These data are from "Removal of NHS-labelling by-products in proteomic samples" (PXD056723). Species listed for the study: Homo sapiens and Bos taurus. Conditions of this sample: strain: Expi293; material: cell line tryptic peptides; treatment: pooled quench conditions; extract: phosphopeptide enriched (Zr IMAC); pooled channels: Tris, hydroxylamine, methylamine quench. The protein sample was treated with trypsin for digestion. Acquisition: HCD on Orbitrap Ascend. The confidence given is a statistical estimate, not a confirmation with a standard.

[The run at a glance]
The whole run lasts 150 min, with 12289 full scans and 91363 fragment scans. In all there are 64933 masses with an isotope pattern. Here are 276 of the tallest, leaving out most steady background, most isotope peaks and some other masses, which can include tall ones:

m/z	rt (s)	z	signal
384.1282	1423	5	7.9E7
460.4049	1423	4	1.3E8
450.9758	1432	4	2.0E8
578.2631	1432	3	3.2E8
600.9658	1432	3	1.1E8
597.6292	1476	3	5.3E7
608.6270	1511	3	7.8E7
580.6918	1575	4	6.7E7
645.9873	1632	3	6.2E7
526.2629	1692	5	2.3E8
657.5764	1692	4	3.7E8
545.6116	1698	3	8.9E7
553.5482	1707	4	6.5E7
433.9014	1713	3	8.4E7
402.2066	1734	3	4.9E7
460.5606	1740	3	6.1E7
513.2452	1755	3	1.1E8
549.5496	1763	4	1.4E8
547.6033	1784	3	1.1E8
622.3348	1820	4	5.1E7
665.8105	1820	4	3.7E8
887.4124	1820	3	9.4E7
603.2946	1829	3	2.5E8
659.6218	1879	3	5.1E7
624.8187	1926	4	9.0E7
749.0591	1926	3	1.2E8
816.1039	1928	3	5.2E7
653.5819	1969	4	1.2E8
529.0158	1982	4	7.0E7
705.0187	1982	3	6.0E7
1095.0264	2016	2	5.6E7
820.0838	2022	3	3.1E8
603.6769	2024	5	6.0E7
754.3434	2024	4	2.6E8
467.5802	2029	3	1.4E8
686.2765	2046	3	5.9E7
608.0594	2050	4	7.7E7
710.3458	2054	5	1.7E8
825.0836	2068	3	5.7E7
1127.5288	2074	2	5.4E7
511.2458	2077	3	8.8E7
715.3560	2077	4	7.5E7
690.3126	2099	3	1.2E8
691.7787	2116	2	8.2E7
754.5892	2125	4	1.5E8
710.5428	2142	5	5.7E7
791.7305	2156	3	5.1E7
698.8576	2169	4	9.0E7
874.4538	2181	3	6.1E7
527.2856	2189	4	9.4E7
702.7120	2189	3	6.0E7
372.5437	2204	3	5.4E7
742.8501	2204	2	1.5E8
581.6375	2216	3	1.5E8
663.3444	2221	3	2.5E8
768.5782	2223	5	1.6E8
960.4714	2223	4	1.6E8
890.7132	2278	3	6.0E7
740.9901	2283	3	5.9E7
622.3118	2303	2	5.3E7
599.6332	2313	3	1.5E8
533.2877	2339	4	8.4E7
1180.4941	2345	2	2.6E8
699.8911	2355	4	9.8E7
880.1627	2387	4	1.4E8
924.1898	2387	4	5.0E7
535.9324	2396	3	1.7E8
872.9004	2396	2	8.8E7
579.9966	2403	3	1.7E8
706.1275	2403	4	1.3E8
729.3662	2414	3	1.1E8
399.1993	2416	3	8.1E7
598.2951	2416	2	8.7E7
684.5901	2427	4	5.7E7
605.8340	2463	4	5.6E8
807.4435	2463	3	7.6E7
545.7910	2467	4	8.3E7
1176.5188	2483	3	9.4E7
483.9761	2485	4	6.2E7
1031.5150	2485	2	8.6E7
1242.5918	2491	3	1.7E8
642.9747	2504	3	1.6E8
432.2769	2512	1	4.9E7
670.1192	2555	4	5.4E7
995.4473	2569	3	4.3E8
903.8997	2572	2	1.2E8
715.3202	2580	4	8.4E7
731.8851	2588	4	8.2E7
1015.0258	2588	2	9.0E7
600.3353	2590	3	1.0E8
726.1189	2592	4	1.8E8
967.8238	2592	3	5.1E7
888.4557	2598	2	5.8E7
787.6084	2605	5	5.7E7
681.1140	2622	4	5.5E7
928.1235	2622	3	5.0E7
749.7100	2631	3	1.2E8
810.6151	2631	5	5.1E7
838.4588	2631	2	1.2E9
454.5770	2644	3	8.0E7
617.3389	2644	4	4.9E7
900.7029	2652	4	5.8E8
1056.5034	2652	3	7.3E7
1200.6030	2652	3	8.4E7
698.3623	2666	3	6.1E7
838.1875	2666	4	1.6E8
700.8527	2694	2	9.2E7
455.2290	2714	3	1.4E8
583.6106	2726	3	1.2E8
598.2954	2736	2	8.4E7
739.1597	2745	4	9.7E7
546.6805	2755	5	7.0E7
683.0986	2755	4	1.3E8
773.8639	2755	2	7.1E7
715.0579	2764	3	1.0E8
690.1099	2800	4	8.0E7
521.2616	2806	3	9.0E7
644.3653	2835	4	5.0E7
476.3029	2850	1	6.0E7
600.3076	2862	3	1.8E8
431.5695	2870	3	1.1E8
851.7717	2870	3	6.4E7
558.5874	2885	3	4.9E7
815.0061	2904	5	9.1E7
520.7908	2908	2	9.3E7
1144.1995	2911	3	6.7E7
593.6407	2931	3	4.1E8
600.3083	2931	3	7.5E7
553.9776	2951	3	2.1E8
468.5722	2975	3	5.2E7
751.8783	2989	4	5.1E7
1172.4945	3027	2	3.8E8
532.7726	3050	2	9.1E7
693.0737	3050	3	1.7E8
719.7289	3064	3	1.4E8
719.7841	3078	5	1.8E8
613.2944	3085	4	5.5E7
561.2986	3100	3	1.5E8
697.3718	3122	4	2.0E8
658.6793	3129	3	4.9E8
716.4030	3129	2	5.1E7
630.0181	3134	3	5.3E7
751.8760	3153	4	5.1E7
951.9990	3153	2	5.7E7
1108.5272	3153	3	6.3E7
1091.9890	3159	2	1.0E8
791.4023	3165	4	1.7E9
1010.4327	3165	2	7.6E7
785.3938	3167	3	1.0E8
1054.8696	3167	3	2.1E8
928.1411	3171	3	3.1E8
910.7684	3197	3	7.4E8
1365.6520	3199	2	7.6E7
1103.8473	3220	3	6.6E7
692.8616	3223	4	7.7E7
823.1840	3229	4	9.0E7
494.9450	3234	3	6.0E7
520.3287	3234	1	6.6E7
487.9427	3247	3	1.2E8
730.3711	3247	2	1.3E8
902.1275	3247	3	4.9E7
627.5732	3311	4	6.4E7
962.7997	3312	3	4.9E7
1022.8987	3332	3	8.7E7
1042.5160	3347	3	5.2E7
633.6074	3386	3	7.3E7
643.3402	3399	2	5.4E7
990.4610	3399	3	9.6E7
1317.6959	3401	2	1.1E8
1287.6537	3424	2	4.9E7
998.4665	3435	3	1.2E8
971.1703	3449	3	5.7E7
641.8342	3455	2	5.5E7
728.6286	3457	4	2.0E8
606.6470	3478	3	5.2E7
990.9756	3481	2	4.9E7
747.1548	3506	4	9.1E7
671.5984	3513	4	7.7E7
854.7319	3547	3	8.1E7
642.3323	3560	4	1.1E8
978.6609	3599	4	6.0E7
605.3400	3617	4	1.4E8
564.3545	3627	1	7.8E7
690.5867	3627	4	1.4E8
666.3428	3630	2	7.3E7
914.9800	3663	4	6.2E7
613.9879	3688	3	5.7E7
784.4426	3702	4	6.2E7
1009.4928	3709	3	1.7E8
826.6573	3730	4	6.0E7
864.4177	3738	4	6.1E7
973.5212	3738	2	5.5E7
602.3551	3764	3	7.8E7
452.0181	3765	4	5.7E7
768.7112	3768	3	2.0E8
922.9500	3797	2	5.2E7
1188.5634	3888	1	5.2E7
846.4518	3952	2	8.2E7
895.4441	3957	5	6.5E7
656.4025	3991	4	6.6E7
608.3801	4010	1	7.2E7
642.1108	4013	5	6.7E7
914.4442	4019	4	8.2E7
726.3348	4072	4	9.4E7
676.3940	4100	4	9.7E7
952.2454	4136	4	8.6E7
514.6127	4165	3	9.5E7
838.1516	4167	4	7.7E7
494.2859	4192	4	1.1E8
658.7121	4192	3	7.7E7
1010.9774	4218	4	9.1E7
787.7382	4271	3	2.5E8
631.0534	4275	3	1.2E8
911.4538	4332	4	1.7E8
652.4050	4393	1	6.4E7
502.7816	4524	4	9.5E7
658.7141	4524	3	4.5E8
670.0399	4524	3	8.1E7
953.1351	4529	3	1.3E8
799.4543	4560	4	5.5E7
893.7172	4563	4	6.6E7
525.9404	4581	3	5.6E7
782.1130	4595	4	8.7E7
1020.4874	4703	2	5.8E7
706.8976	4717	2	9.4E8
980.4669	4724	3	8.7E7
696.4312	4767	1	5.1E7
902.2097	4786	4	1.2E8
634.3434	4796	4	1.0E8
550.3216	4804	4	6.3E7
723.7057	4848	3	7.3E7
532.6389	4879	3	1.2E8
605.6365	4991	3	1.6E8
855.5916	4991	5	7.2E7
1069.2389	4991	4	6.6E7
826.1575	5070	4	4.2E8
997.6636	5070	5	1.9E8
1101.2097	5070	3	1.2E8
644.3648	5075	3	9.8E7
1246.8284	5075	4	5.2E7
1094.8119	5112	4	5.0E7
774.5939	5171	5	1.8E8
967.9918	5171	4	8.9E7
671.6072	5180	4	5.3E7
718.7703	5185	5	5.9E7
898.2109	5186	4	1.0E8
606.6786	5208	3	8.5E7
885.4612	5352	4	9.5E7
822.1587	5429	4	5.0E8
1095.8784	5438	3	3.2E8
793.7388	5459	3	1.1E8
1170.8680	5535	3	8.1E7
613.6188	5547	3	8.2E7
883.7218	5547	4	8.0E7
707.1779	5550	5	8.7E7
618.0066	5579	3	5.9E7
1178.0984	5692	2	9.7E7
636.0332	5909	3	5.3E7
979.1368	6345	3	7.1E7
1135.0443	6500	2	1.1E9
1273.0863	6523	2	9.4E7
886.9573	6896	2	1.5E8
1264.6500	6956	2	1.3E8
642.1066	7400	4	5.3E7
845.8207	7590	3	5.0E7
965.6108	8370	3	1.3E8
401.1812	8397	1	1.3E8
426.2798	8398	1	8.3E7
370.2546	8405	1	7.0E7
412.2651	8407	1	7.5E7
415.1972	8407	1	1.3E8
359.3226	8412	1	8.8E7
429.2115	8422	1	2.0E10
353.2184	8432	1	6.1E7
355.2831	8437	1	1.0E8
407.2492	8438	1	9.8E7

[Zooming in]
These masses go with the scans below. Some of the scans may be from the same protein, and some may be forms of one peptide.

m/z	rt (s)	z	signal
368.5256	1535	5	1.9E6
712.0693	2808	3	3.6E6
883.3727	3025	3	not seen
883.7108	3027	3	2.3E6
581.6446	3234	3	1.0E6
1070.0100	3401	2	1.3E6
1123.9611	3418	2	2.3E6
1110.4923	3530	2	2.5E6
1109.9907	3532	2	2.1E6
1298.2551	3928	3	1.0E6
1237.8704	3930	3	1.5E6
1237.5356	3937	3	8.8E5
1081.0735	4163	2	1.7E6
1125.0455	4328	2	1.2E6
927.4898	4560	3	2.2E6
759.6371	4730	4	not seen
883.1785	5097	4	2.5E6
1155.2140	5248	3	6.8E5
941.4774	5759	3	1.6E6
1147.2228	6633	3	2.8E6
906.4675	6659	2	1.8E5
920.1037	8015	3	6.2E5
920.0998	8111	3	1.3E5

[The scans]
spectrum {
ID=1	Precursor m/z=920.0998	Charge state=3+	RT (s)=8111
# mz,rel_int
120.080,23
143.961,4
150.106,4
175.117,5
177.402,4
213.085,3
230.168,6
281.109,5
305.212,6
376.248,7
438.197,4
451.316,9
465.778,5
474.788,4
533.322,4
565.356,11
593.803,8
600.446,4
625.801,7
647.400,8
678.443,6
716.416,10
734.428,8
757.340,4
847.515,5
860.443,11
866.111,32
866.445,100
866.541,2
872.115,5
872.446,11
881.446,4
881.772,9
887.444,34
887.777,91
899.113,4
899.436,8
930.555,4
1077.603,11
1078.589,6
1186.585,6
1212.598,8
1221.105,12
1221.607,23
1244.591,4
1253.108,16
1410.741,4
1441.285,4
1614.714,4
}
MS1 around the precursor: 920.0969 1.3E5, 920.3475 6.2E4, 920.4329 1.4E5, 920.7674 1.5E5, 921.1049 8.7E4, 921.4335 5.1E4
Assignments: 175.117: y1; 376.248: b1; 647.400: b4; 734.428: b5; 847.515: b6; 1077.603: b8; 1410.741: b11; 625.801: y12-H3PO4++; 716.416: b5-H2O; 930.555: b7-H2O; 887.444: parent-H3PO4+++; 120.080: Imm-F; 305.212: cleaved tag; 887.777: parent-H3PO4+++ 13C
Shortlist:
  (tmtpro)-AGTLSITEFADM(ox)LSGNAGGFRS(ph)R, 0.60
  (tmtpro)-AGTLSITEFADM(ox)LS(ph)GNAGGFRSR, 0.30
The site of the modification is ambiguous.

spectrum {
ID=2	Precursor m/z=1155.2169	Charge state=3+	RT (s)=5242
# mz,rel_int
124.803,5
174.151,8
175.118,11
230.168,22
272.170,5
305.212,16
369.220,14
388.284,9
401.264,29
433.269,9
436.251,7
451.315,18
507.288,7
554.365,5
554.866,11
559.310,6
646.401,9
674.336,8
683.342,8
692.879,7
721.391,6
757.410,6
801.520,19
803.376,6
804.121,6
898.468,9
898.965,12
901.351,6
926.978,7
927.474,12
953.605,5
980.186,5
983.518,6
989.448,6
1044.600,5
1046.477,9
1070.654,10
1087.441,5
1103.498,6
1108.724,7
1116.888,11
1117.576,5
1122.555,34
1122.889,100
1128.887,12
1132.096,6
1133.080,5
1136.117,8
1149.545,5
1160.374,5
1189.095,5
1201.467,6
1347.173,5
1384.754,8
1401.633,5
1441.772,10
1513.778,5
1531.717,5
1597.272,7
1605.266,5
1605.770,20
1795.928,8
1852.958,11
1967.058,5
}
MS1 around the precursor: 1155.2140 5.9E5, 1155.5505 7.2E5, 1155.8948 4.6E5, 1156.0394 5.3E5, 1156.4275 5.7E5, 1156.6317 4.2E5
Assignments: 175.118: y1; 272.170: y2; 369.220: y3; 801.520: y4; 401.264: y4++; 1044.600: y6; 1384.754: y9; 692.879: y9++; 1441.772: y10; 721.391: y10++; 1795.928: y14; 898.468: y14++; 1852.958: y15; 926.978: y15++; 983.518: y16++; 1132.096: y19++; 1189.095: y21++; 433.269: b1; 901.351: b5; 1087.441: b6; 1201.467: b8; 559.310: b3-H3PO4; 674.336: b4-H3PO4; 803.376: b5-H3PO4; 989.448: b6-H3PO4; 1046.477: b7-H3PO4; 1103.498: b8-H3PO4; 1122.555: parent-H3PO4+++; 1149.545: parent-NH3+++; 305.212: cleaved tag; 898.965: y14++ 13C; 927.474: y15++ 13C; 1122.889: parent-H3PO4+++ 13C
Shortlist:
  (tmtpro)-QGS(ph)DEWGGPAELGPGEAGPGWQDK(tmtpro)PPR, 0.99

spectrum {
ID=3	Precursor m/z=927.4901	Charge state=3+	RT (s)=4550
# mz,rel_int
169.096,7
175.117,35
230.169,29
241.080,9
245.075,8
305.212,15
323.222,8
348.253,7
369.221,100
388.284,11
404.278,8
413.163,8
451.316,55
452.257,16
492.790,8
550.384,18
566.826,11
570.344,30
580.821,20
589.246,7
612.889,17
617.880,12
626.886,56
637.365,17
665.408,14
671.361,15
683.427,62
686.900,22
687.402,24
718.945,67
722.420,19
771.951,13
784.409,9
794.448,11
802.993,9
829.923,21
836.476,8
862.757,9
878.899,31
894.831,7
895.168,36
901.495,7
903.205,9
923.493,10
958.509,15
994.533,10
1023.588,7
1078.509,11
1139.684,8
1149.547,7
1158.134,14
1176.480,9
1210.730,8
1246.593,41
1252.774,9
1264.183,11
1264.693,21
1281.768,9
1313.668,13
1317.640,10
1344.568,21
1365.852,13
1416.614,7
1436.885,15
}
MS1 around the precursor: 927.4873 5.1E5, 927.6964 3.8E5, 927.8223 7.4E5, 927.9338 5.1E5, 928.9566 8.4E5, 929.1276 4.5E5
Assignments: 175.117: y1; 369.221: y3; 1176.480: y10; 1344.568: y12; 404.278: b1; 1139.684: b5; 570.344: b5++; 1252.774: b6; 626.886: b6++; 1365.852: b7; 683.427: b7++; 1436.885: b8; 718.945: b8++; 802.993: b10++; 452.257: y4-H3PO4; 1078.509: y10-H3PO4; 1149.547: y11-H3PO4; 1246.593: y12-H3PO4; 1317.640: y13-H3PO4; 617.880: b6-H2O++; 894.831: parent-H3PO4+++; 169.096: internal AP; 245.075: internal ED; 413.163: internal PAED; 305.212: cleaved tag
Shortlist:
  (tmtpro)-VK(tmtpro)ESSIIAPAPAEDVDT(ph)PPR, 0.99

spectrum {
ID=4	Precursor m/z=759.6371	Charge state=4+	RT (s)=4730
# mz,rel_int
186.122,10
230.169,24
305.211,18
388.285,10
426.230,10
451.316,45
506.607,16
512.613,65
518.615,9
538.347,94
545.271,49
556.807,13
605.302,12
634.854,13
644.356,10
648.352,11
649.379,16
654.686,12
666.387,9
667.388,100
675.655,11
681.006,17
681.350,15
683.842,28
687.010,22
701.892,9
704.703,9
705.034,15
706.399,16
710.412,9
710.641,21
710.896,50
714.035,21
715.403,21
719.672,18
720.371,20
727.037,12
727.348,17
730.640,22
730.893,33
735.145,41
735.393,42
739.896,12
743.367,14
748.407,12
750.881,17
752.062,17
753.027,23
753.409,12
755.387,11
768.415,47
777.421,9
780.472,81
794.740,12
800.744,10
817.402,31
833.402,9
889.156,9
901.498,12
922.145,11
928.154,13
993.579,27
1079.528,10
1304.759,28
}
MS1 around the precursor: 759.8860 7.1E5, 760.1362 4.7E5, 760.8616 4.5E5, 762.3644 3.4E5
Assignments: 451.316: y1; 538.347: y2; 667.388: y3; 780.472: y4; 993.579: y6; 1304.759: y9; 683.842: b9++; 719.672: b16+++; 833.402: b19+++; 649.379: y3-H2O; 556.807: b8-H3PO4++; 634.854: b9-H3PO4++; 817.402: b12-H3PO4++; 735.145: parent-H3PO4++++; 755.387: parent-NH3++++; 426.230: internal PTIN; 305.211: cleaved tag; 735.393: parent-H3PO4++++ 13C
Shortlist:
  (tmtpro)-GRLPNNSS(ph)RPST(ph)PTINVLESK(tmtpro), 0.30
  (tmtpro)-GRLPNNS(ph)SRPST(ph)PTINVLESK(tmtpro), 0.25
  (tmtpro)-GRLPNNS(ph)SRPS(ph)TPTINVLESK(tmtpro), 0.15
  (tmtpro)-GRLPNNSS(ph)RPS(ph)TPTINVLESK(tmtpro), 0.15
The site of the modification is ambiguous.

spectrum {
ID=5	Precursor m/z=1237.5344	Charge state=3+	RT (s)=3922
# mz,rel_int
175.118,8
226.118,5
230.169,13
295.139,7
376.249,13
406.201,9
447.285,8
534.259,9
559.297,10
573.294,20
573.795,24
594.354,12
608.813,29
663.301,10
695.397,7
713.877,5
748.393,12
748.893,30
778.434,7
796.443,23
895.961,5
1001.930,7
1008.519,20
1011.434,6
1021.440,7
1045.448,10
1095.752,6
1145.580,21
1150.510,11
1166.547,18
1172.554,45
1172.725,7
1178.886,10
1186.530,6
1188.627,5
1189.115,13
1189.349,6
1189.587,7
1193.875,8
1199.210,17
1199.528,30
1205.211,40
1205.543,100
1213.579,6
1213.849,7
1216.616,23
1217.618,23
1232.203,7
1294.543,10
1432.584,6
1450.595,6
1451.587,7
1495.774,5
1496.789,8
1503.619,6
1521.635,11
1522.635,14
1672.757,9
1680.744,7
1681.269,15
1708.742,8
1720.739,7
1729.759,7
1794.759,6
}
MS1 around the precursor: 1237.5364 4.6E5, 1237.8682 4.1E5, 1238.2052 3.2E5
Assignments: 175.118: y1; 406.201: y4; 534.259: y5; 663.301: y6; 1021.440: y9; 1294.543: y12; 376.249: b1; 447.285: b2; 594.354: b3; 695.397: b4; 796.443: b5; 1008.519: b7; 1145.580: b8; 573.294: b8++; 1216.616: b9; 608.813: b9++; 713.877: b11++; 1450.595: y14-H3PO4; 1521.635: y15-H3PO4; 1794.759: y18-H3PO4; 778.434: b5-H2O; 1495.774: b12-H3PO4; 748.393: b12-H3PO4++; 1188.627: a9; 573.795: b8++ 13C; 1217.618: b9 13C; 1451.587: y14-H3PO4 13C; 1496.789: b12-H3PO4 13C; 1522.635: y15-H3PO4 13C
Shortlist:
  (tmtpro)-AAFTTPDHAPLS(ph)PQSSVASS(ph)GSEQTEEQGSSR, 0.55
  (tmtpro)-AAFTTPDHAPLS(ph)PQSSVAS(ph)SGSEQTEEQGSSR, 0.35
The site of the modification is ambiguous.

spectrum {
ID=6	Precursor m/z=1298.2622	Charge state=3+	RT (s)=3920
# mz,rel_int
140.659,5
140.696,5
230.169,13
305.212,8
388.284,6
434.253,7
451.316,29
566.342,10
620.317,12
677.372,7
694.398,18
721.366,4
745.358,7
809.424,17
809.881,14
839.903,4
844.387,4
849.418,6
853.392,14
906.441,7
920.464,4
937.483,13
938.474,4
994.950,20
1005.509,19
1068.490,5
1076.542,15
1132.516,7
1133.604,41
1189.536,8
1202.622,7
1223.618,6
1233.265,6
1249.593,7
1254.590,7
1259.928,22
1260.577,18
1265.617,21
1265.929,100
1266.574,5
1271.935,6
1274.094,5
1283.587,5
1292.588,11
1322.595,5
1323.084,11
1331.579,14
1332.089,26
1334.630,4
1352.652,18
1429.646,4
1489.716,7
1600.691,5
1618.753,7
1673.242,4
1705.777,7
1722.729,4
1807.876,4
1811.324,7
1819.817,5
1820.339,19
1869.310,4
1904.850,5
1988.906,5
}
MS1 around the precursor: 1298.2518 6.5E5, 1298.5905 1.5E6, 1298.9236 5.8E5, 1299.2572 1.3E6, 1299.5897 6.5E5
Assignments: 451.316: y1; 566.342: y2; 694.398: y3; 809.424: y4; 937.483: y5; 1133.604: y7; 1904.850: y13; 434.253: b1; 620.317: b3; 721.366: b4; 849.418: b5; 906.441: b6; 1005.509: b7; 1076.542: b8; 1223.618: b9; 1352.652: b10; 1489.716: b11; 745.358: b11++; 1618.753: b12; 809.881: b12++; 1705.777: b13; 853.392: b13++; 1988.906: b16; 994.950: b16++; 1068.490: b17++; 1132.516: b18++; 1189.536: b19++; 677.372: y3-NH3; 920.464: y5-NH3; 1202.622: y8-H3PO4; 1283.587: y8-NH3; 1334.630: b10-H2O; 844.387: b13-H2O++; 1331.579: b22-H3PO4++; 1429.646: b24-H3PO4++; 1292.588: parent-NH3+++; 305.212: cleaved tag; 1332.089: b22-H3PO4++ 13C
Shortlist:
  (tmtpro)-EGETQGVAFEHESPADFQNSQS(ph)PVQDQDK(tmtpro), 0.95

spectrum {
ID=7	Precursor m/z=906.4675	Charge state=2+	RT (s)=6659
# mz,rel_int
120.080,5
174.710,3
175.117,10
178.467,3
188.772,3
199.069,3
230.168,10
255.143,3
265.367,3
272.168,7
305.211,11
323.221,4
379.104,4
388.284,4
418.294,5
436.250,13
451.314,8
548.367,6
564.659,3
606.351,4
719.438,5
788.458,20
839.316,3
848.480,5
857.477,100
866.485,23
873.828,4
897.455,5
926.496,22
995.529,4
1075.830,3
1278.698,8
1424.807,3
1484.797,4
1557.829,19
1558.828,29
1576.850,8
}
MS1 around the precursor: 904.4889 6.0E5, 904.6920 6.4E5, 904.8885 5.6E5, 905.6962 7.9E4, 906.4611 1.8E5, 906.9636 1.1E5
Assignments: 175.117: y1; 272.168: y2; 926.496: y10; 436.250: b1; 606.351: b3; 719.438: b4; 255.143: y2-NH3; 1278.698: y14-H3PO4; 788.458: b5-H3PO4; 857.477: parent-H3PO4++; 897.455: parent-H2O++; 305.211: cleaved tag
Shortlist:
  (tmtpro)-MGLLS(ph)PSGIGGVSPR, 0.90

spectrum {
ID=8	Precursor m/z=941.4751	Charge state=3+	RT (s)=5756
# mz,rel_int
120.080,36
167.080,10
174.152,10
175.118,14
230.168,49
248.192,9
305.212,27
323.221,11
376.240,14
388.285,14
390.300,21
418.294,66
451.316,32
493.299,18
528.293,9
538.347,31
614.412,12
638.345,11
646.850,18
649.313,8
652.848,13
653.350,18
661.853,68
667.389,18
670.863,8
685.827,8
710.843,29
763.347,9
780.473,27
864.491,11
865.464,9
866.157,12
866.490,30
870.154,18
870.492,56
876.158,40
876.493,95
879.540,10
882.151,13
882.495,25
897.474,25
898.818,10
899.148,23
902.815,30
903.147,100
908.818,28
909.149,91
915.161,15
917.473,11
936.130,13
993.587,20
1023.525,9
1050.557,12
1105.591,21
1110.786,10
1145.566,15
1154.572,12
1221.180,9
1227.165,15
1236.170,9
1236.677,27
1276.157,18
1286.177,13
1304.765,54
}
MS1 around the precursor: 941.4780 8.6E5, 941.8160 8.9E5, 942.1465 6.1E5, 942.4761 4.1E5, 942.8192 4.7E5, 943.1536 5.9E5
Assignments: 451.316: y1; 538.347: y2; 667.389: y3; 780.473: y4; 879.540: y5; 993.587: y6; 1304.765: y9; 418.294: b1; 864.491: y13-H3PO4++; 528.293: b7-H3PO4++; 710.843: b10-H3PO4++; 390.300: a1; 908.818: parent-H3PO4+++; 305.212: cleaved tag
Shortlist:
  (tmtpro)-LPNNSS(ph)RPST(ph)PTINVLESK(tmtpro), 0.30
  (tmtpro)-LPNNS(ph)SRPST(ph)PTINVLESK(tmtpro), 0.30
  (tmtpro)-LPNNS(ph)SRPS(ph)TPTINVLESK(tmtpro), 0.15
  (tmtpro)-LPNNSS(ph)RPS(ph)TPTINVLESK(tmtpro), 0.15
The site of the modification is ambiguous.

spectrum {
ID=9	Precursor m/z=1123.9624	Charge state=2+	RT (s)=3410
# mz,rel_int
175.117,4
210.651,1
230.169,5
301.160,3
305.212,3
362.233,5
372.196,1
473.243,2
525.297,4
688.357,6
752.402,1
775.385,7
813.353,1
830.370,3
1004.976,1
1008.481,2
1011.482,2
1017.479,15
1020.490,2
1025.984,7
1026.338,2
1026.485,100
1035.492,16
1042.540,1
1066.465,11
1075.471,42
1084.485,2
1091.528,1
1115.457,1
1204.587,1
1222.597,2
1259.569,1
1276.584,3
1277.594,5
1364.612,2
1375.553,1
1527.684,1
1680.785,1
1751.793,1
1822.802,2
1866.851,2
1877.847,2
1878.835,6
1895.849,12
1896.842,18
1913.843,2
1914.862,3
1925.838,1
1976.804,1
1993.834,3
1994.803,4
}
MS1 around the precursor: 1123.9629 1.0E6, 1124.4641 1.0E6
Assignments: 175.117: y1; 1026.338: y10; 362.233: b1; 525.297: b2; 688.357: b3; 775.385: b4; 1035.492: b6; 301.160: y3-H3PO4; 372.196: y4-H3PO4; 473.243: y5-H3PO4; 1017.479: b6-H2O; 1115.457: parent-NH3++; 305.212: cleaved tag
Shortlist:
  (tmtpro)-GYYSPYSVS(ph)GSGSTAGS(ph)R, 0.35
  (tmtpro)-GYYSPYSVSGS(ph)GSTAGS(ph)R, 0.25
  (tmtpro)-GYYSPYSVSGSGS(ph)TAGS(ph)R, 0.20
  (tmtpro)-GYYSPYS(ph)VSGSGSTAGS(ph)R, 0.10
The site of the modification is ambiguous.

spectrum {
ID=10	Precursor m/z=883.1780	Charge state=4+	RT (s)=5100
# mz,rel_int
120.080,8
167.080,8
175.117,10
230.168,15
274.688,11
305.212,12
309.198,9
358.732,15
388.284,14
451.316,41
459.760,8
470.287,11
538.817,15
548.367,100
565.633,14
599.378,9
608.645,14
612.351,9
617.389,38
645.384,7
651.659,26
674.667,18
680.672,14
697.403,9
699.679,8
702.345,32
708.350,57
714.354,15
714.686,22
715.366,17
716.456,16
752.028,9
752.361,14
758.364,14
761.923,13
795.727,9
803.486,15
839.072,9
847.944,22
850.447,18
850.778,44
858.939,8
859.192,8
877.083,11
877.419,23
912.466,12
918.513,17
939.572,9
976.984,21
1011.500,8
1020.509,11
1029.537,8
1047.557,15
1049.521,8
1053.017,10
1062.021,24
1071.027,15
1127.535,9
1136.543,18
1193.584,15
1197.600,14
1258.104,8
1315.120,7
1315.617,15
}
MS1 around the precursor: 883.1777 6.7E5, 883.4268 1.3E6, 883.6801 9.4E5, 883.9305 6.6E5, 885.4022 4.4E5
Assignments: 451.316: y1; 548.367: y2; 274.688: y2++; 715.366: y3; 939.572: b3; 470.287: b3++; 538.817: b4++; 612.351: b5++; 697.403: b7++; 761.923: b8++; 847.944: b10++; 565.633: b10+++; 912.466: b11++; 608.645: b11+++; 976.984: b12++; 651.659: b12+++; 1020.509: b13++; 680.672: b13+++; 1071.027: b14++; 714.354: b14+++; 1136.543: b15++; 795.727: b16+++; 1315.120: b18++; 877.083: b18+++; 617.389: y3-H3PO4; 309.198: y3-H3PO4++; 716.456: y4-H3PO4; 358.732: y4-H3PO4++; 803.486: y5-H3PO4; 918.513: y6-H3PO4; 459.760: y6-H3PO4++; 1047.557: y7-H3PO4; 1011.500: b13-H2O++; 1062.021: b14-H2O++; 120.080: Imm-F; 305.212: cleaved tag; 714.686: b14+++ 13C; 877.419: b18+++ 13C; 1315.617: b18++ 13C
Shortlist:
  (tmtpro)-SK(tmtpro)DHFGLEGDEESTMLEDSVS(ph)PK(tmtpro), 0.99

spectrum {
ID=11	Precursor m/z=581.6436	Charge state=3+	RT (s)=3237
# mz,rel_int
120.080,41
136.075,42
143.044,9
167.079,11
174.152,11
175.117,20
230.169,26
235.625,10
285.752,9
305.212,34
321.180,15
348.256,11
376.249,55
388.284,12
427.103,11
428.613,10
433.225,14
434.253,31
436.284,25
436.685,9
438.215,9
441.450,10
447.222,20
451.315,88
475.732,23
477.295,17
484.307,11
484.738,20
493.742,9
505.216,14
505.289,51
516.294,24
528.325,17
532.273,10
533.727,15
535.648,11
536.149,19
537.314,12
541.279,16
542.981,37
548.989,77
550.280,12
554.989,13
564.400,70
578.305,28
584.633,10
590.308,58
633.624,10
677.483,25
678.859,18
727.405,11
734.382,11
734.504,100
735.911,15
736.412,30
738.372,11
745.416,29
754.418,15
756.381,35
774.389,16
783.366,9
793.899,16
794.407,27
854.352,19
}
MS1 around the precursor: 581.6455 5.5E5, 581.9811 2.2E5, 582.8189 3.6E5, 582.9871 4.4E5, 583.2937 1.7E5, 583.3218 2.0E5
Assignments: 451.315: y1; 564.400: y2; 677.483: y3; 734.504: y4; 436.284: y5++; 528.325: y7++; 434.253: b1; 505.216: b6++; 533.727: b7++; 590.308: b3-H3PO4; 774.389: b5-H3PO4; 854.352: b5-H2O; 484.738: b7-H3PO4++; 541.279: b8-H3PO4++; 548.989: parent-H3PO4+++; 305.212: cleaved tag
Shortlist:
  (tmtpro)-ESS(ph)PSHGLLK(tmtpro), 0.75
  (tmtpro)-ES(ph)SPSHGLLK(tmtpro), 0.25
The site of the modification is ambiguous.

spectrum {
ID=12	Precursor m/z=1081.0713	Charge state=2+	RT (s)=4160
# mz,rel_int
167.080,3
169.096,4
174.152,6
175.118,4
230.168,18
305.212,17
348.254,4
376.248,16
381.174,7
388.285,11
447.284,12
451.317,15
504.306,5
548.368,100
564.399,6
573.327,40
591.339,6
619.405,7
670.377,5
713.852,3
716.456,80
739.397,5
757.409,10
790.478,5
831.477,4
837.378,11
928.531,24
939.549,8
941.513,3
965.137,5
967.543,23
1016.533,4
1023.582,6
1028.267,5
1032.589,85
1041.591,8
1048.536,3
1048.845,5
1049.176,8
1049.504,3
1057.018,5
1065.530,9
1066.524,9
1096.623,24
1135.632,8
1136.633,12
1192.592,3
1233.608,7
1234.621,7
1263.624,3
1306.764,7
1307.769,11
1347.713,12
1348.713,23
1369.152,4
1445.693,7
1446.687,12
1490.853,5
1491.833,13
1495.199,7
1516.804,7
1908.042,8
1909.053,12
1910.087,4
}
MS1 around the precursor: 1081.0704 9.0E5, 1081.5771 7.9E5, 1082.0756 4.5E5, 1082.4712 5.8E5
Assignments: 451.317: y1; 548.368: y2; 619.405: y3; 716.456: y4; 831.477: y5; 928.531: y6; 1096.623: y8; 1306.764: y10; 1490.853: y12; 376.248: b1; 447.284: b2; 504.306: b3; 1065.530: b8; 1233.608: b10; 1445.693: b12; 573.327: b4-H3PO4; 670.377: b5-H3PO4; 757.409: b6-H3PO4; 837.378: b6-H2O; 967.543: b8-H3PO4; 1135.632: b10-H3PO4; 1347.713: b12-H3PO4; 348.254: a1; 169.096: internal PA; 381.174: internal PAPD; 305.212: cleaved tag; 1066.524: b8 13C; 1234.621: b10 13C; 1446.687: b12 13C
Shortlist:
  (tmtpro)-AAGS(ph)PSPLPAPDPAPK(tmtpro), 0.90
  (tmtpro)-AAGSPS(ph)PLPAPDPAPK(tmtpro), 0.10
The site of the modification is ambiguous.

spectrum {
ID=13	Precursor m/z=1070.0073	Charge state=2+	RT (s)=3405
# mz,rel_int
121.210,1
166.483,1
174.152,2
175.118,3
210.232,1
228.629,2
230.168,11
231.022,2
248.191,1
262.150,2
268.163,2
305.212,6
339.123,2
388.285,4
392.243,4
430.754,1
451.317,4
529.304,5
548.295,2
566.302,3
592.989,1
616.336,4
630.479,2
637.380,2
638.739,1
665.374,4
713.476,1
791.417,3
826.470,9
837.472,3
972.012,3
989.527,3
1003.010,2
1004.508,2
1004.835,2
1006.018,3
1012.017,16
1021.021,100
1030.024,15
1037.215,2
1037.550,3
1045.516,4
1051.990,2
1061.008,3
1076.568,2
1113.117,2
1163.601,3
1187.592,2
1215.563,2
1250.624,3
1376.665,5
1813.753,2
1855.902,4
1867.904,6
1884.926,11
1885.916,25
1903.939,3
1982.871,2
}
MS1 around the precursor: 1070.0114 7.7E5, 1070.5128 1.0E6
Assignments: 175.118: y1; 262.150: y2; 529.304: y5; 616.336: y6; 826.470: y8; 989.527: y9; 1076.568: y10; 1163.601: y11; 1250.624: y12; 392.243: b1; 566.302: b3; 665.374: b4; 1376.665: y14-H3PO4; 548.295: b3-H2O; 791.417: b6-H3PO4; 1215.563: b10-H3PO4; 637.380: a4; 1021.021: parent-H3PO4++; 1061.008: parent-H2O++; 268.163: internal PAV; 305.212: cleaved tag
Shortlist:
  (tmtpro)-SSSVGS(ph)SSSYPISPAVSR, 0.95

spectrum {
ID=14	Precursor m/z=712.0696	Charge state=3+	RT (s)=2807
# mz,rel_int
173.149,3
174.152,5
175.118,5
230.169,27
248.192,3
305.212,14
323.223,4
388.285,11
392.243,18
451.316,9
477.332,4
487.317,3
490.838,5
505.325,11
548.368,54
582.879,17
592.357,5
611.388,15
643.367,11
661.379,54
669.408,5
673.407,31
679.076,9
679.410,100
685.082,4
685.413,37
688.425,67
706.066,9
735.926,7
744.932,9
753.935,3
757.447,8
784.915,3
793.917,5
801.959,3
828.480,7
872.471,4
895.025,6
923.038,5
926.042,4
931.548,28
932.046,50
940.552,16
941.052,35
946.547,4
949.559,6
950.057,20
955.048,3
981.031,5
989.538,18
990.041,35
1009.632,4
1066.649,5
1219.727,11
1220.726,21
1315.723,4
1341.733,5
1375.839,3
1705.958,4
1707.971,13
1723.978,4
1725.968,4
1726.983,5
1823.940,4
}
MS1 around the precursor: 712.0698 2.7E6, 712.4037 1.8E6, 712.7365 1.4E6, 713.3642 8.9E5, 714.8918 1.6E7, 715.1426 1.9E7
Assignments: 451.316: y1; 548.368: y2; 490.838: y3++; 582.879: y5++; 611.388: y6++; 1375.839: y8; 688.425: y8++; 392.243: b1; 505.325: b2; 592.357: b3; 793.917: b10++; 487.317: b2-H2O; 661.379: b4-H3PO4; 872.471: b7-H3PO4; 744.932: b10-H3PO4++; 784.915: b10-H2O++; 477.332: a2; 679.410: parent-H3PO4+++; 706.066: parent-H2O+++; 828.480: internal PGGPSK(tmtpro); 305.212: cleaved tag
Shortlist:
  (tmtpro)-SLSS(ph)PGGPSK(tmtpro)PK(tmtpro), 0.99

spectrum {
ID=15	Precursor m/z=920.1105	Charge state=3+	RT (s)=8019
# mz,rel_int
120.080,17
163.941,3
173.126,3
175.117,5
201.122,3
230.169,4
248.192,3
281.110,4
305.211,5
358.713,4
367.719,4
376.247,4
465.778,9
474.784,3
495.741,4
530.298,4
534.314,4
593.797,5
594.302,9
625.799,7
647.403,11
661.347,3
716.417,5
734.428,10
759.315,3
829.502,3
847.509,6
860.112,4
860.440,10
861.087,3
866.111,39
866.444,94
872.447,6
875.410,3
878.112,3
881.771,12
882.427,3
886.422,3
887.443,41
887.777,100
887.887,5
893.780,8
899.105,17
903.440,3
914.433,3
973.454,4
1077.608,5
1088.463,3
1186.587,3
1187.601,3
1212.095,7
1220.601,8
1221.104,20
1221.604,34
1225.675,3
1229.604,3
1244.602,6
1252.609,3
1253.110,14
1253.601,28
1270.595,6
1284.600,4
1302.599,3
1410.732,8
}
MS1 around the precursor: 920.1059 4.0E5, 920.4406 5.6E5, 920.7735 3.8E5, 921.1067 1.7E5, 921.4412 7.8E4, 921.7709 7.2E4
Assignments: 175.117: y1; 759.315: y6; 1088.463: y10; 376.247: b1; 534.314: b3; 647.403: b4; 734.428: b5; 847.509: b6; 1077.608: b8; 1410.732: b11; 661.347: y6-H3PO4; 903.440: y9-H3PO4; 495.741: y10-H3PO4++; 625.799: y12-H3PO4++; 716.417: b5-H2O; 829.502: b6-H2O; 887.443: parent-H3PO4+++; 914.433: parent-NH3+++; 120.080: Imm-F; 305.211: cleaved tag; 887.777: parent-H3PO4+++ 13C
Shortlist:
  (tmtpro)-AGTLSITEFADM(ox)LSGNAGGFRS(ph)R, 0.98

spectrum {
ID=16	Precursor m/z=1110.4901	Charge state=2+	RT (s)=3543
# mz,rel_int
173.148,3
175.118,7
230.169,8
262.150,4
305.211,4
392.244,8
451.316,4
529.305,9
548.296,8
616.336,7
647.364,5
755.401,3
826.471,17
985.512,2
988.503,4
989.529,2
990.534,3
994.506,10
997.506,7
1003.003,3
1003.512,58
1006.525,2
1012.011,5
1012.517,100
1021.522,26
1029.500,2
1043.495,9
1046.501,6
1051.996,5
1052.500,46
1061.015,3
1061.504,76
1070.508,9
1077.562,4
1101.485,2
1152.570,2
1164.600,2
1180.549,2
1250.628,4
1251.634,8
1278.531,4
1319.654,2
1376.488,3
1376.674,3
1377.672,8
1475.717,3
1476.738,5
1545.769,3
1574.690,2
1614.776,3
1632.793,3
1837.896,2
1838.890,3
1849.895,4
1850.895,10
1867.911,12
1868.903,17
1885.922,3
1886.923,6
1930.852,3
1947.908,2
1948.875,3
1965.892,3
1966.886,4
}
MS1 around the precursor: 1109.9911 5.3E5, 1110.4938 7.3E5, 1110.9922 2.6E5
Assignments: 175.118: y1; 262.150: y2; 529.305: y5; 616.336: y6; 826.471: y8; 989.529: y9; 1250.628: y12; 392.244: b1; 1319.654: y13-H3PO4; 1376.674: y14-H3PO4; 548.296: b3-H3PO4; 647.364: b4-H3PO4; 1101.485: parent-NH3++; 305.211: cleaved tag; 990.534: y9 13C; 1251.634: y12 13C; 1377.672: y14-H3PO4 13C
Shortlist:
  (tmtpro)-SSS(ph)VGS(ph)SSSYPISPAVSR selected as M+1, 0.50
  (tmtpro)-SS(ph)SVGS(ph)SSSYPISPAVSR selected as M+1, 0.25
The site of the modification is ambiguous.

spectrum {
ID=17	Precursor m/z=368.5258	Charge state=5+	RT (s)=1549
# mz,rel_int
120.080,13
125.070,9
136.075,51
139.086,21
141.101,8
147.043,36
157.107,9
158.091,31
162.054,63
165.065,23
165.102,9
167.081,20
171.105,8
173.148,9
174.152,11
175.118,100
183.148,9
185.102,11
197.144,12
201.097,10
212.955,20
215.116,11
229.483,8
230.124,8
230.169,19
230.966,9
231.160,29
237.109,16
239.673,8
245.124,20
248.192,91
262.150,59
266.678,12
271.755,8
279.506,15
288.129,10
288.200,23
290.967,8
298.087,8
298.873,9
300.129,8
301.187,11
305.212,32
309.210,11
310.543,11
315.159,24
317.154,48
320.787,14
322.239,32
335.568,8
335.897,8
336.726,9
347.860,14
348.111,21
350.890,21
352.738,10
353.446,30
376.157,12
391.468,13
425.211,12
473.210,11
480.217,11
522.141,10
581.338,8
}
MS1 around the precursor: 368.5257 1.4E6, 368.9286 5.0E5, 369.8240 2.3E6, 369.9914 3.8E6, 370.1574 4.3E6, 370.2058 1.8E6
Assignments: no ion series assigned
Shortlist: not identified

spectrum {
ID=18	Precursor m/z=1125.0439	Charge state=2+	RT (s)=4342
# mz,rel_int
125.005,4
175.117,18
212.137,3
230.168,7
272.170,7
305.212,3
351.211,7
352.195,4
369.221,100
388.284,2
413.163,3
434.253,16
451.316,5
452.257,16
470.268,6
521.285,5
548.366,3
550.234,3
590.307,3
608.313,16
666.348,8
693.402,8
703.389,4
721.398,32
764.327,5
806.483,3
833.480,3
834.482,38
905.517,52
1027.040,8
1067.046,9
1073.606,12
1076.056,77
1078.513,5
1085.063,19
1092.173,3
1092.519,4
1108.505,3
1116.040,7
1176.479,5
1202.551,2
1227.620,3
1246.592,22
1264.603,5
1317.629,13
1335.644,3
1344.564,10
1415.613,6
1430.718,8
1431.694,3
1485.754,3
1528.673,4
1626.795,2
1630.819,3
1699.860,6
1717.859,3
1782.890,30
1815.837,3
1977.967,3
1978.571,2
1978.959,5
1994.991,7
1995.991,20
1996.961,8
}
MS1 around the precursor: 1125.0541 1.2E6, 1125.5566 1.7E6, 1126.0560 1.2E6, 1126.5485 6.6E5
Compared with scan 3, the neutral mass is about 531.38 Da lighter. Shared peaks include that scan's y1, y3, y10 and y12. Moved by the same mass: scan 3's b5 to 608.313 (b3 here), b6 to 721.398 (b4 here), b7 to 834.482 (b5 here), b8 to 905.517 (b6 here).
Assignments: 175.117: y1; 272.170: y2; 369.221: y3; 550.234: y4; 764.327: y6; 1176.479: y10; 1344.564: y12; 1415.613: y13; 1815.837: y17; 434.253: b1; 521.285: b2; 608.313: b3; 721.398: b4; 834.482: b5; 905.517: b6; 1073.606: b8; 1485.754: b12; 1699.860: b14; 351.211: y3-H2O; 352.195: y3-NH3; 452.257: y4-H3PO4; 666.348: y6-H3PO4; 1078.513: y10-H3PO4; 1246.592: y12-H3PO4; 1317.629: y13-H3PO4; 1430.718: y14-H3PO4; 1630.819: y16-H3PO4; 1717.859: y17-H3PO4; 590.307: b3-H2O; 703.389: b4-H2O; 1782.890: b15-H3PO4; 693.402: a4; 806.483: a5; 1076.056: parent-H3PO4++; 1116.040: parent-H2O++; 413.163: internal PAED; 305.212: cleaved tag
Shortlist:
  (tmtpro)-ESSIIAPAPAEDVDT(ph)PPR, 0.99

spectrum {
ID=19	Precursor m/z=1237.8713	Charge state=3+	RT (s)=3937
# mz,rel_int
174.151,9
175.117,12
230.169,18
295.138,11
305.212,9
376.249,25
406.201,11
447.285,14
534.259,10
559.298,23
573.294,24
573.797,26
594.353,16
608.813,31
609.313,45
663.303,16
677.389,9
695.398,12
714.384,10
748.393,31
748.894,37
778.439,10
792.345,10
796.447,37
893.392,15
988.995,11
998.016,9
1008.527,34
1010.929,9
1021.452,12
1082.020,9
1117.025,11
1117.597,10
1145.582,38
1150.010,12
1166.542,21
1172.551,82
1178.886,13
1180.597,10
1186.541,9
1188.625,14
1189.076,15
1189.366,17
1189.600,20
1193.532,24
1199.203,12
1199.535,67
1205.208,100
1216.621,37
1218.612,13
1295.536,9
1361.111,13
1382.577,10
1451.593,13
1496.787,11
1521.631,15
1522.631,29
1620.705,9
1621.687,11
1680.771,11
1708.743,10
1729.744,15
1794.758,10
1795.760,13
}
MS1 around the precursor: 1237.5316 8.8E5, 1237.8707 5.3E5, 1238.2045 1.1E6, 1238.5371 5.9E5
Assignments: 175.117: y1; 406.201: y4; 534.259: y5; 663.303: y6; 792.345: y7; 893.392: y8; 1021.452: y9; 376.249: b1; 447.285: b2; 594.353: b3; 695.398: b4; 796.447: b5; 1008.527: b7; 1145.582: b8; 573.294: b8++; 1216.621: b9; 608.813: b9++; 1082.020: b18++; 1521.631: y15-H3PO4; 1620.705: y16-H3PO4; 1794.758: y18-H3PO4; 677.389: b4-H2O; 778.439: b5-H2O; 748.393: b12-H3PO4++; 1117.025: b19-NH3++; 1188.625: a9; 305.212: cleaved tag; 573.797: b8++ 13C; 609.313: b9++ 13C; 748.894: b12-H3PO4++ 13C; 1522.631: y15-H3PO4 13C; 1795.760: y18-H3PO4 13C
Shortlist:
  (tmtpro)-AAFTTPDHAPLS(ph)PQSSVASSGS(ph)EQTEEQGSSR selected as M+1, 0.35
  (tmtpro)-AAFTTPDHAPLS(ph)PQSSVASS(ph)GSEQTEEQGSSR selected as M+1, 0.30
  (tmtpro)-AAFTTPDHAPLS(ph)PQSSVAS(ph)SGSEQTEEQGSSR selected as M+1, 0.20
The site of the modification is ambiguous.

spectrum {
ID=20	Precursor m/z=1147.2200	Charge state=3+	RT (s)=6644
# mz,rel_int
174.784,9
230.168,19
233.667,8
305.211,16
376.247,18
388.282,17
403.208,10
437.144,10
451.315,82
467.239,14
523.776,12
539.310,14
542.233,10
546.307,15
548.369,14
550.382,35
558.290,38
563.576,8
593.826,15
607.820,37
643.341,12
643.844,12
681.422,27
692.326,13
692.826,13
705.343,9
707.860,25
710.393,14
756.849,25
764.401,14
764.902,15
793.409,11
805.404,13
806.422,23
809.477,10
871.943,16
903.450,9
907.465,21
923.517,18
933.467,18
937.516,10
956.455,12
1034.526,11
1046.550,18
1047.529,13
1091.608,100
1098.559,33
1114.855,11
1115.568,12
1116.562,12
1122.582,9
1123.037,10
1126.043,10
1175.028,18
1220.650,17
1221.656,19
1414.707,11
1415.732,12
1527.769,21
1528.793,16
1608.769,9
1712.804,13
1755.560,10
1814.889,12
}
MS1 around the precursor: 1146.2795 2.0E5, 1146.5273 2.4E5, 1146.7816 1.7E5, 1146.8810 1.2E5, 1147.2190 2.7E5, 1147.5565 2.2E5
Assignments: 451.315: y1; 550.382: y2; 681.422: y3; 809.477: y4; 923.517: y5; 1091.608: y7; 546.307: y7++; 1220.650: y8; 376.247: b1; 539.310: b2; 805.404: b4; 403.208: b4++; 933.467: b5; 467.239: b5++; 1046.550: b6; 523.776: b6++; 692.326: b9++; 756.849: b10++; 956.455: b14++; 1115.568: b7-H3PO4; 558.290: b7-H3PO4++; 607.820: b8-H3PO4++; 643.341: b9-H3PO4++; 1414.707: b10-H3PO4; 707.860: b10-H3PO4++; 764.401: b11-H3PO4++; 871.943: b13-H3PO4++; 907.465: b14-H3PO4++; 437.144: internal C(cam)FE; 542.233: internal PANQM; 305.211: cleaved tag; 643.844: b9-H3PO4++ 13C; 692.826: b9++ 13C; 764.902: b11-H3PO4++ 13C; 1221.656: y8 13C
Shortlist:
  (tmtpro)-AYHEQLS(ph)VAEITNAC(cam)FEPANQMVK(tmtpro) selected as M+1, 0.90

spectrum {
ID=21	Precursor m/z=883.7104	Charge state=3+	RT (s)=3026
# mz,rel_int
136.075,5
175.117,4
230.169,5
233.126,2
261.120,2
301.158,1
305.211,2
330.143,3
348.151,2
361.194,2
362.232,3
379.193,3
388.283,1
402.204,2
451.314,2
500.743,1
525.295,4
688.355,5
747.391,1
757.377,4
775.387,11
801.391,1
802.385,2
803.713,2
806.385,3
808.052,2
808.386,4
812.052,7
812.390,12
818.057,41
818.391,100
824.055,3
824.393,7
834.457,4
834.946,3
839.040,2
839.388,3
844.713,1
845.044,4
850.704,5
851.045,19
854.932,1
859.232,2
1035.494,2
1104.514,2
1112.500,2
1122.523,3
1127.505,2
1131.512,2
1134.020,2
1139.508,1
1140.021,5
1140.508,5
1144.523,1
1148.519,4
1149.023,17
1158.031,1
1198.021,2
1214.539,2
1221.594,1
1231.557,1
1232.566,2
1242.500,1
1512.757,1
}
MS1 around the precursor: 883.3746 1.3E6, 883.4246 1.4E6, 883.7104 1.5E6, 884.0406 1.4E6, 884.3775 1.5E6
Assignments: 175.117: y1; 362.232: b1; 525.295: b2; 688.355: b3; 775.387: b4; 1035.494: b6; 1122.523: b7; 1221.594: b8; 301.158: y3-H3PO4; 402.204: y4-H3PO4; 1242.500: y13-H3PO4; 757.377: b4-H2O; 1104.514: b7-H2O; 747.391: a4; 850.704: parent-H3PO4+++; 136.075: Imm-Y; 305.211: cleaved tag; 851.045: parent-H3PO4+++ 13C
Shortlist:
  (tmtpro)-GYYSPYSVSGSGSTAGS(ph)RTGS(ph)R selected as M+1, 0.20
  (tmtpro)-GYYSPYSVSGSGS(ph)TAGSRTGS(ph)R selected as M+1, 0.15
  (tmtpro)-GYYSPYSVSGS(ph)GSTAGSRTGS(ph)R selected as M+1, 0.15
  (tmtpro)-GYYSPYSVSGSGST(ph)AGSRTGS(ph)R selected as M+1, 0.10
The site of the modification is ambiguous.

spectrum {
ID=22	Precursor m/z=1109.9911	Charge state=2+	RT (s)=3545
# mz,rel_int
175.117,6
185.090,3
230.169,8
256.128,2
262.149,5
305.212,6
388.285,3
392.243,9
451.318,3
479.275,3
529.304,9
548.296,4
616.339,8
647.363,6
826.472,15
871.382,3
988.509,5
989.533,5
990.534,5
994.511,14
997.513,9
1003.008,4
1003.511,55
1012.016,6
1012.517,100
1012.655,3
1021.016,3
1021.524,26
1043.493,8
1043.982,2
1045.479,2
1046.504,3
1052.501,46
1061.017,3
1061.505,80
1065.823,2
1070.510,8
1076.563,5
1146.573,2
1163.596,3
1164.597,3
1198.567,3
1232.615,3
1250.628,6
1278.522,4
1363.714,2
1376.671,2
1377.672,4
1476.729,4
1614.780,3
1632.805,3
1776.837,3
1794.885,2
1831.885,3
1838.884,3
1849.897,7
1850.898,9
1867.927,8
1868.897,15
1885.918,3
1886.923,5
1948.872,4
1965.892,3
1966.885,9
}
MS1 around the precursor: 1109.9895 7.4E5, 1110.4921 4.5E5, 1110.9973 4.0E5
Against scan 13, this peptide measures about 79.97 Da heavier. The peaks in common include scan 13's y2, y5, y6, y8, y9, y10, y11 and y12.
Assignments: 175.117: y1; 262.149: y2; 529.304: y5; 616.339: y6; 826.472: y8; 989.533: y9; 1076.563: y10; 1163.596: y11; 1250.628: y12; 392.243: b1; 479.275: b2; 1146.573: y11-NH3; 1232.615: y12-H2O; 1376.671: y14-H3PO4; 548.296: b3-H3PO4; 647.363: b4-H3PO4; 871.382: b6-H3PO4; 305.212: cleaved tag; 990.534: y9 13C; 1164.597: y11 13C
Shortlist:
  (tmtpro)-SSS(ph)VGS(ph)SSSYPISPAVSR, 0.95

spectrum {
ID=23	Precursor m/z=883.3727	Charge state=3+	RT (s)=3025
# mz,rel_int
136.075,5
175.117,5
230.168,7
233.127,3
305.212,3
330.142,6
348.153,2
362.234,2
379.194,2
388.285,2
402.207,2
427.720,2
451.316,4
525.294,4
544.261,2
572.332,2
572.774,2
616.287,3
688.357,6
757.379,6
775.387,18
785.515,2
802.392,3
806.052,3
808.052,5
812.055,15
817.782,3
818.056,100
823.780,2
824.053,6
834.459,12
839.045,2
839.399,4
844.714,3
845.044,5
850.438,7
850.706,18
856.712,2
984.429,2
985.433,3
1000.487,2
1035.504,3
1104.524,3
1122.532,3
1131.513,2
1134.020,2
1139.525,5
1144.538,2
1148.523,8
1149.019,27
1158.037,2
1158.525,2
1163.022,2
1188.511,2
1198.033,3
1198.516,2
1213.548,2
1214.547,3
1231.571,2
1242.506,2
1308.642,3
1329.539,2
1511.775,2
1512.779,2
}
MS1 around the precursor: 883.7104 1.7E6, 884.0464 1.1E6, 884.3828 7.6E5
Assignments: 175.117: y1; 362.234: b1; 525.294: b2; 688.357: b3; 775.387: b4; 1035.504: b6; 1122.532: b7; 1308.642: b9; 402.207: y4-H3PO4; 1242.506: y13-H3PO4; 1329.539: y14-H3PO4; 757.379: b4-H2O; 1104.524: b7-H2O; 1188.511: b21-H3PO4++; 136.075: Imm-Y; 305.212: cleaved tag
Shortlist:
  (tmtpro)-GYYSPYSVSGSGSTAGS(ph)RTGS(ph)R, 0.20
  (tmtpro)-GYYSPYSVSGSGS(ph)TAGSRTGS(ph)R, 0.15
  (tmtpro)-GYYSPYSVSGS(ph)GSTAGSRTGS(ph)R, 0.15
  (tmtpro)-GYYSPYSVSGSGST(ph)AGSRTGS(ph)R, 0.05
The site of the modification is ambiguous.

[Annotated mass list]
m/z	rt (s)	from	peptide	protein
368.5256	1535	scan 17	unassigned	-
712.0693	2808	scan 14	(tmtpro)-SLSS(ph)PGGPSK(tmtpro)PK(tmtpro)	ASPSCR1
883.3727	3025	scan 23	(tmtpro)-GYYSPYSVSGSGSTAGS(ph)RTGS(ph)R (only a guess)	PLEC, if the peptide is right
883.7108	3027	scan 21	(tmtpro)-GYYSPYSVSGSGSTAGS(ph)RTGS(ph)R selected as M+1 (only a guess)	PLEC, if the peptide is right
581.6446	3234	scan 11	(tmtpro)-ESS(ph)PSHGLLK(tmtpro) (site uncertain)	VCPIP1
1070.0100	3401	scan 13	(tmtpro)-SSSVGS(ph)SSSYPISPAVSR	PLEC
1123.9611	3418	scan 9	(tmtpro)-GYYSPYSVS(ph)GSGSTAGS(ph)R (site uncertain)	PLEC
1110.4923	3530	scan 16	(tmtpro)-SSS(ph)VGS(ph)SSSYPISPAVSR selected as M+1 (uncertain)	PLEC, if the peptide is right
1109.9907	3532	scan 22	(tmtpro)-SSS(ph)VGS(ph)SSSYPISPAVSR	PLEC
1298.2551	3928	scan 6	(tmtpro)-EGETQGVAFEHESPADFQNSQS(ph)PVQDQDK(tmtpro)	RBM6
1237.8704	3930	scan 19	(tmtpro)-AAFTTPDHAPLS(ph)PQSSVASSGS(ph)EQTEEQGSSR selected as M+1 (site uncertain)	SAMD4B
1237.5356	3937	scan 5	(tmtpro)-AAFTTPDHAPLS(ph)PQSSVASS(ph)GSEQTEEQGSSR (site uncertain)	SAMD4B
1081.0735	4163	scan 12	(tmtpro)-AAGS(ph)PSPLPAPDPAPK(tmtpro) (site uncertain)	ASPSCR1
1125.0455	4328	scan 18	(tmtpro)-ESSIIAPAPAEDVDT(ph)PPR	EZH2
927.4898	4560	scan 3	(tmtpro)-VK(tmtpro)ESSIIAPAPAEDVDT(ph)PPR	EZH2
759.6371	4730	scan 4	(tmtpro)-GRLPNNSS(ph)RPST(ph)PTINVLESK(tmtpro) (site uncertain)	EZH2
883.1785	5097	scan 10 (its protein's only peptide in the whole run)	(tmtpro)-SK(tmtpro)DHFGLEGDEESTMLEDSVS(ph)PK(tmtpro)	TLN1 (rests on one peptide)
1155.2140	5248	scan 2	(tmtpro)-QGS(ph)DEWGGPAELGPGEAGPGWQDK(tmtpro)PPR	SAMD4B
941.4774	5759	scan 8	(tmtpro)-LPNNSS(ph)RPST(ph)PTINVLESK(tmtpro) (site uncertain)	EZH2
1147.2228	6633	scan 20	(tmtpro)-AYHEQLS(ph)VAEITNAC(cam)FEPANQMVK(tmtpro) selected as M+1	TUBA1B (or a close relative)
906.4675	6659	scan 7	(tmtpro)-MGLLS(ph)PSGIGGVSPR	SAMD4B
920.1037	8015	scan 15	(tmtpro)-AGTLSITEFADM(ox)LSGNAGGFRS(ph)R	PLEC
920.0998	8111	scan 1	(tmtpro)-AGTLSITEFADM(ox)LSGNAGGFRS(ph)R (site uncertain)	PLEC

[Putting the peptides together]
- Scans 1, 9, 13, 15 and 22: 3 peptides of Plectin (PLEC, Q15149). These scans cover residues 4361-4401 and 4610-4627 of its 4684 residues. Scans 16, 21 and 23 may belong here too.
- Scans 2, 5, 7 and 19: 3 peptides of Protein Smaug homolog 2 (SAMD4B, Q5PRF9). These scans cover residues 170-196, 260-291 and 588-602 of its 694 residues.
- Scans 3, 4, 8 and 18: 4 peptides of Histone-lysine N-methyltransferase EZH2 (EZH2, Q15910). These scans cover residues 356-376 and 471-490 of its 746 residues.
- Scans 12 and 14: 2 peptides of Tether containing UBX domain for GLUT4 (ASPSCR1, Q9BZE9). These scans cover residues 272-283 and 497-512 of its 553 residues.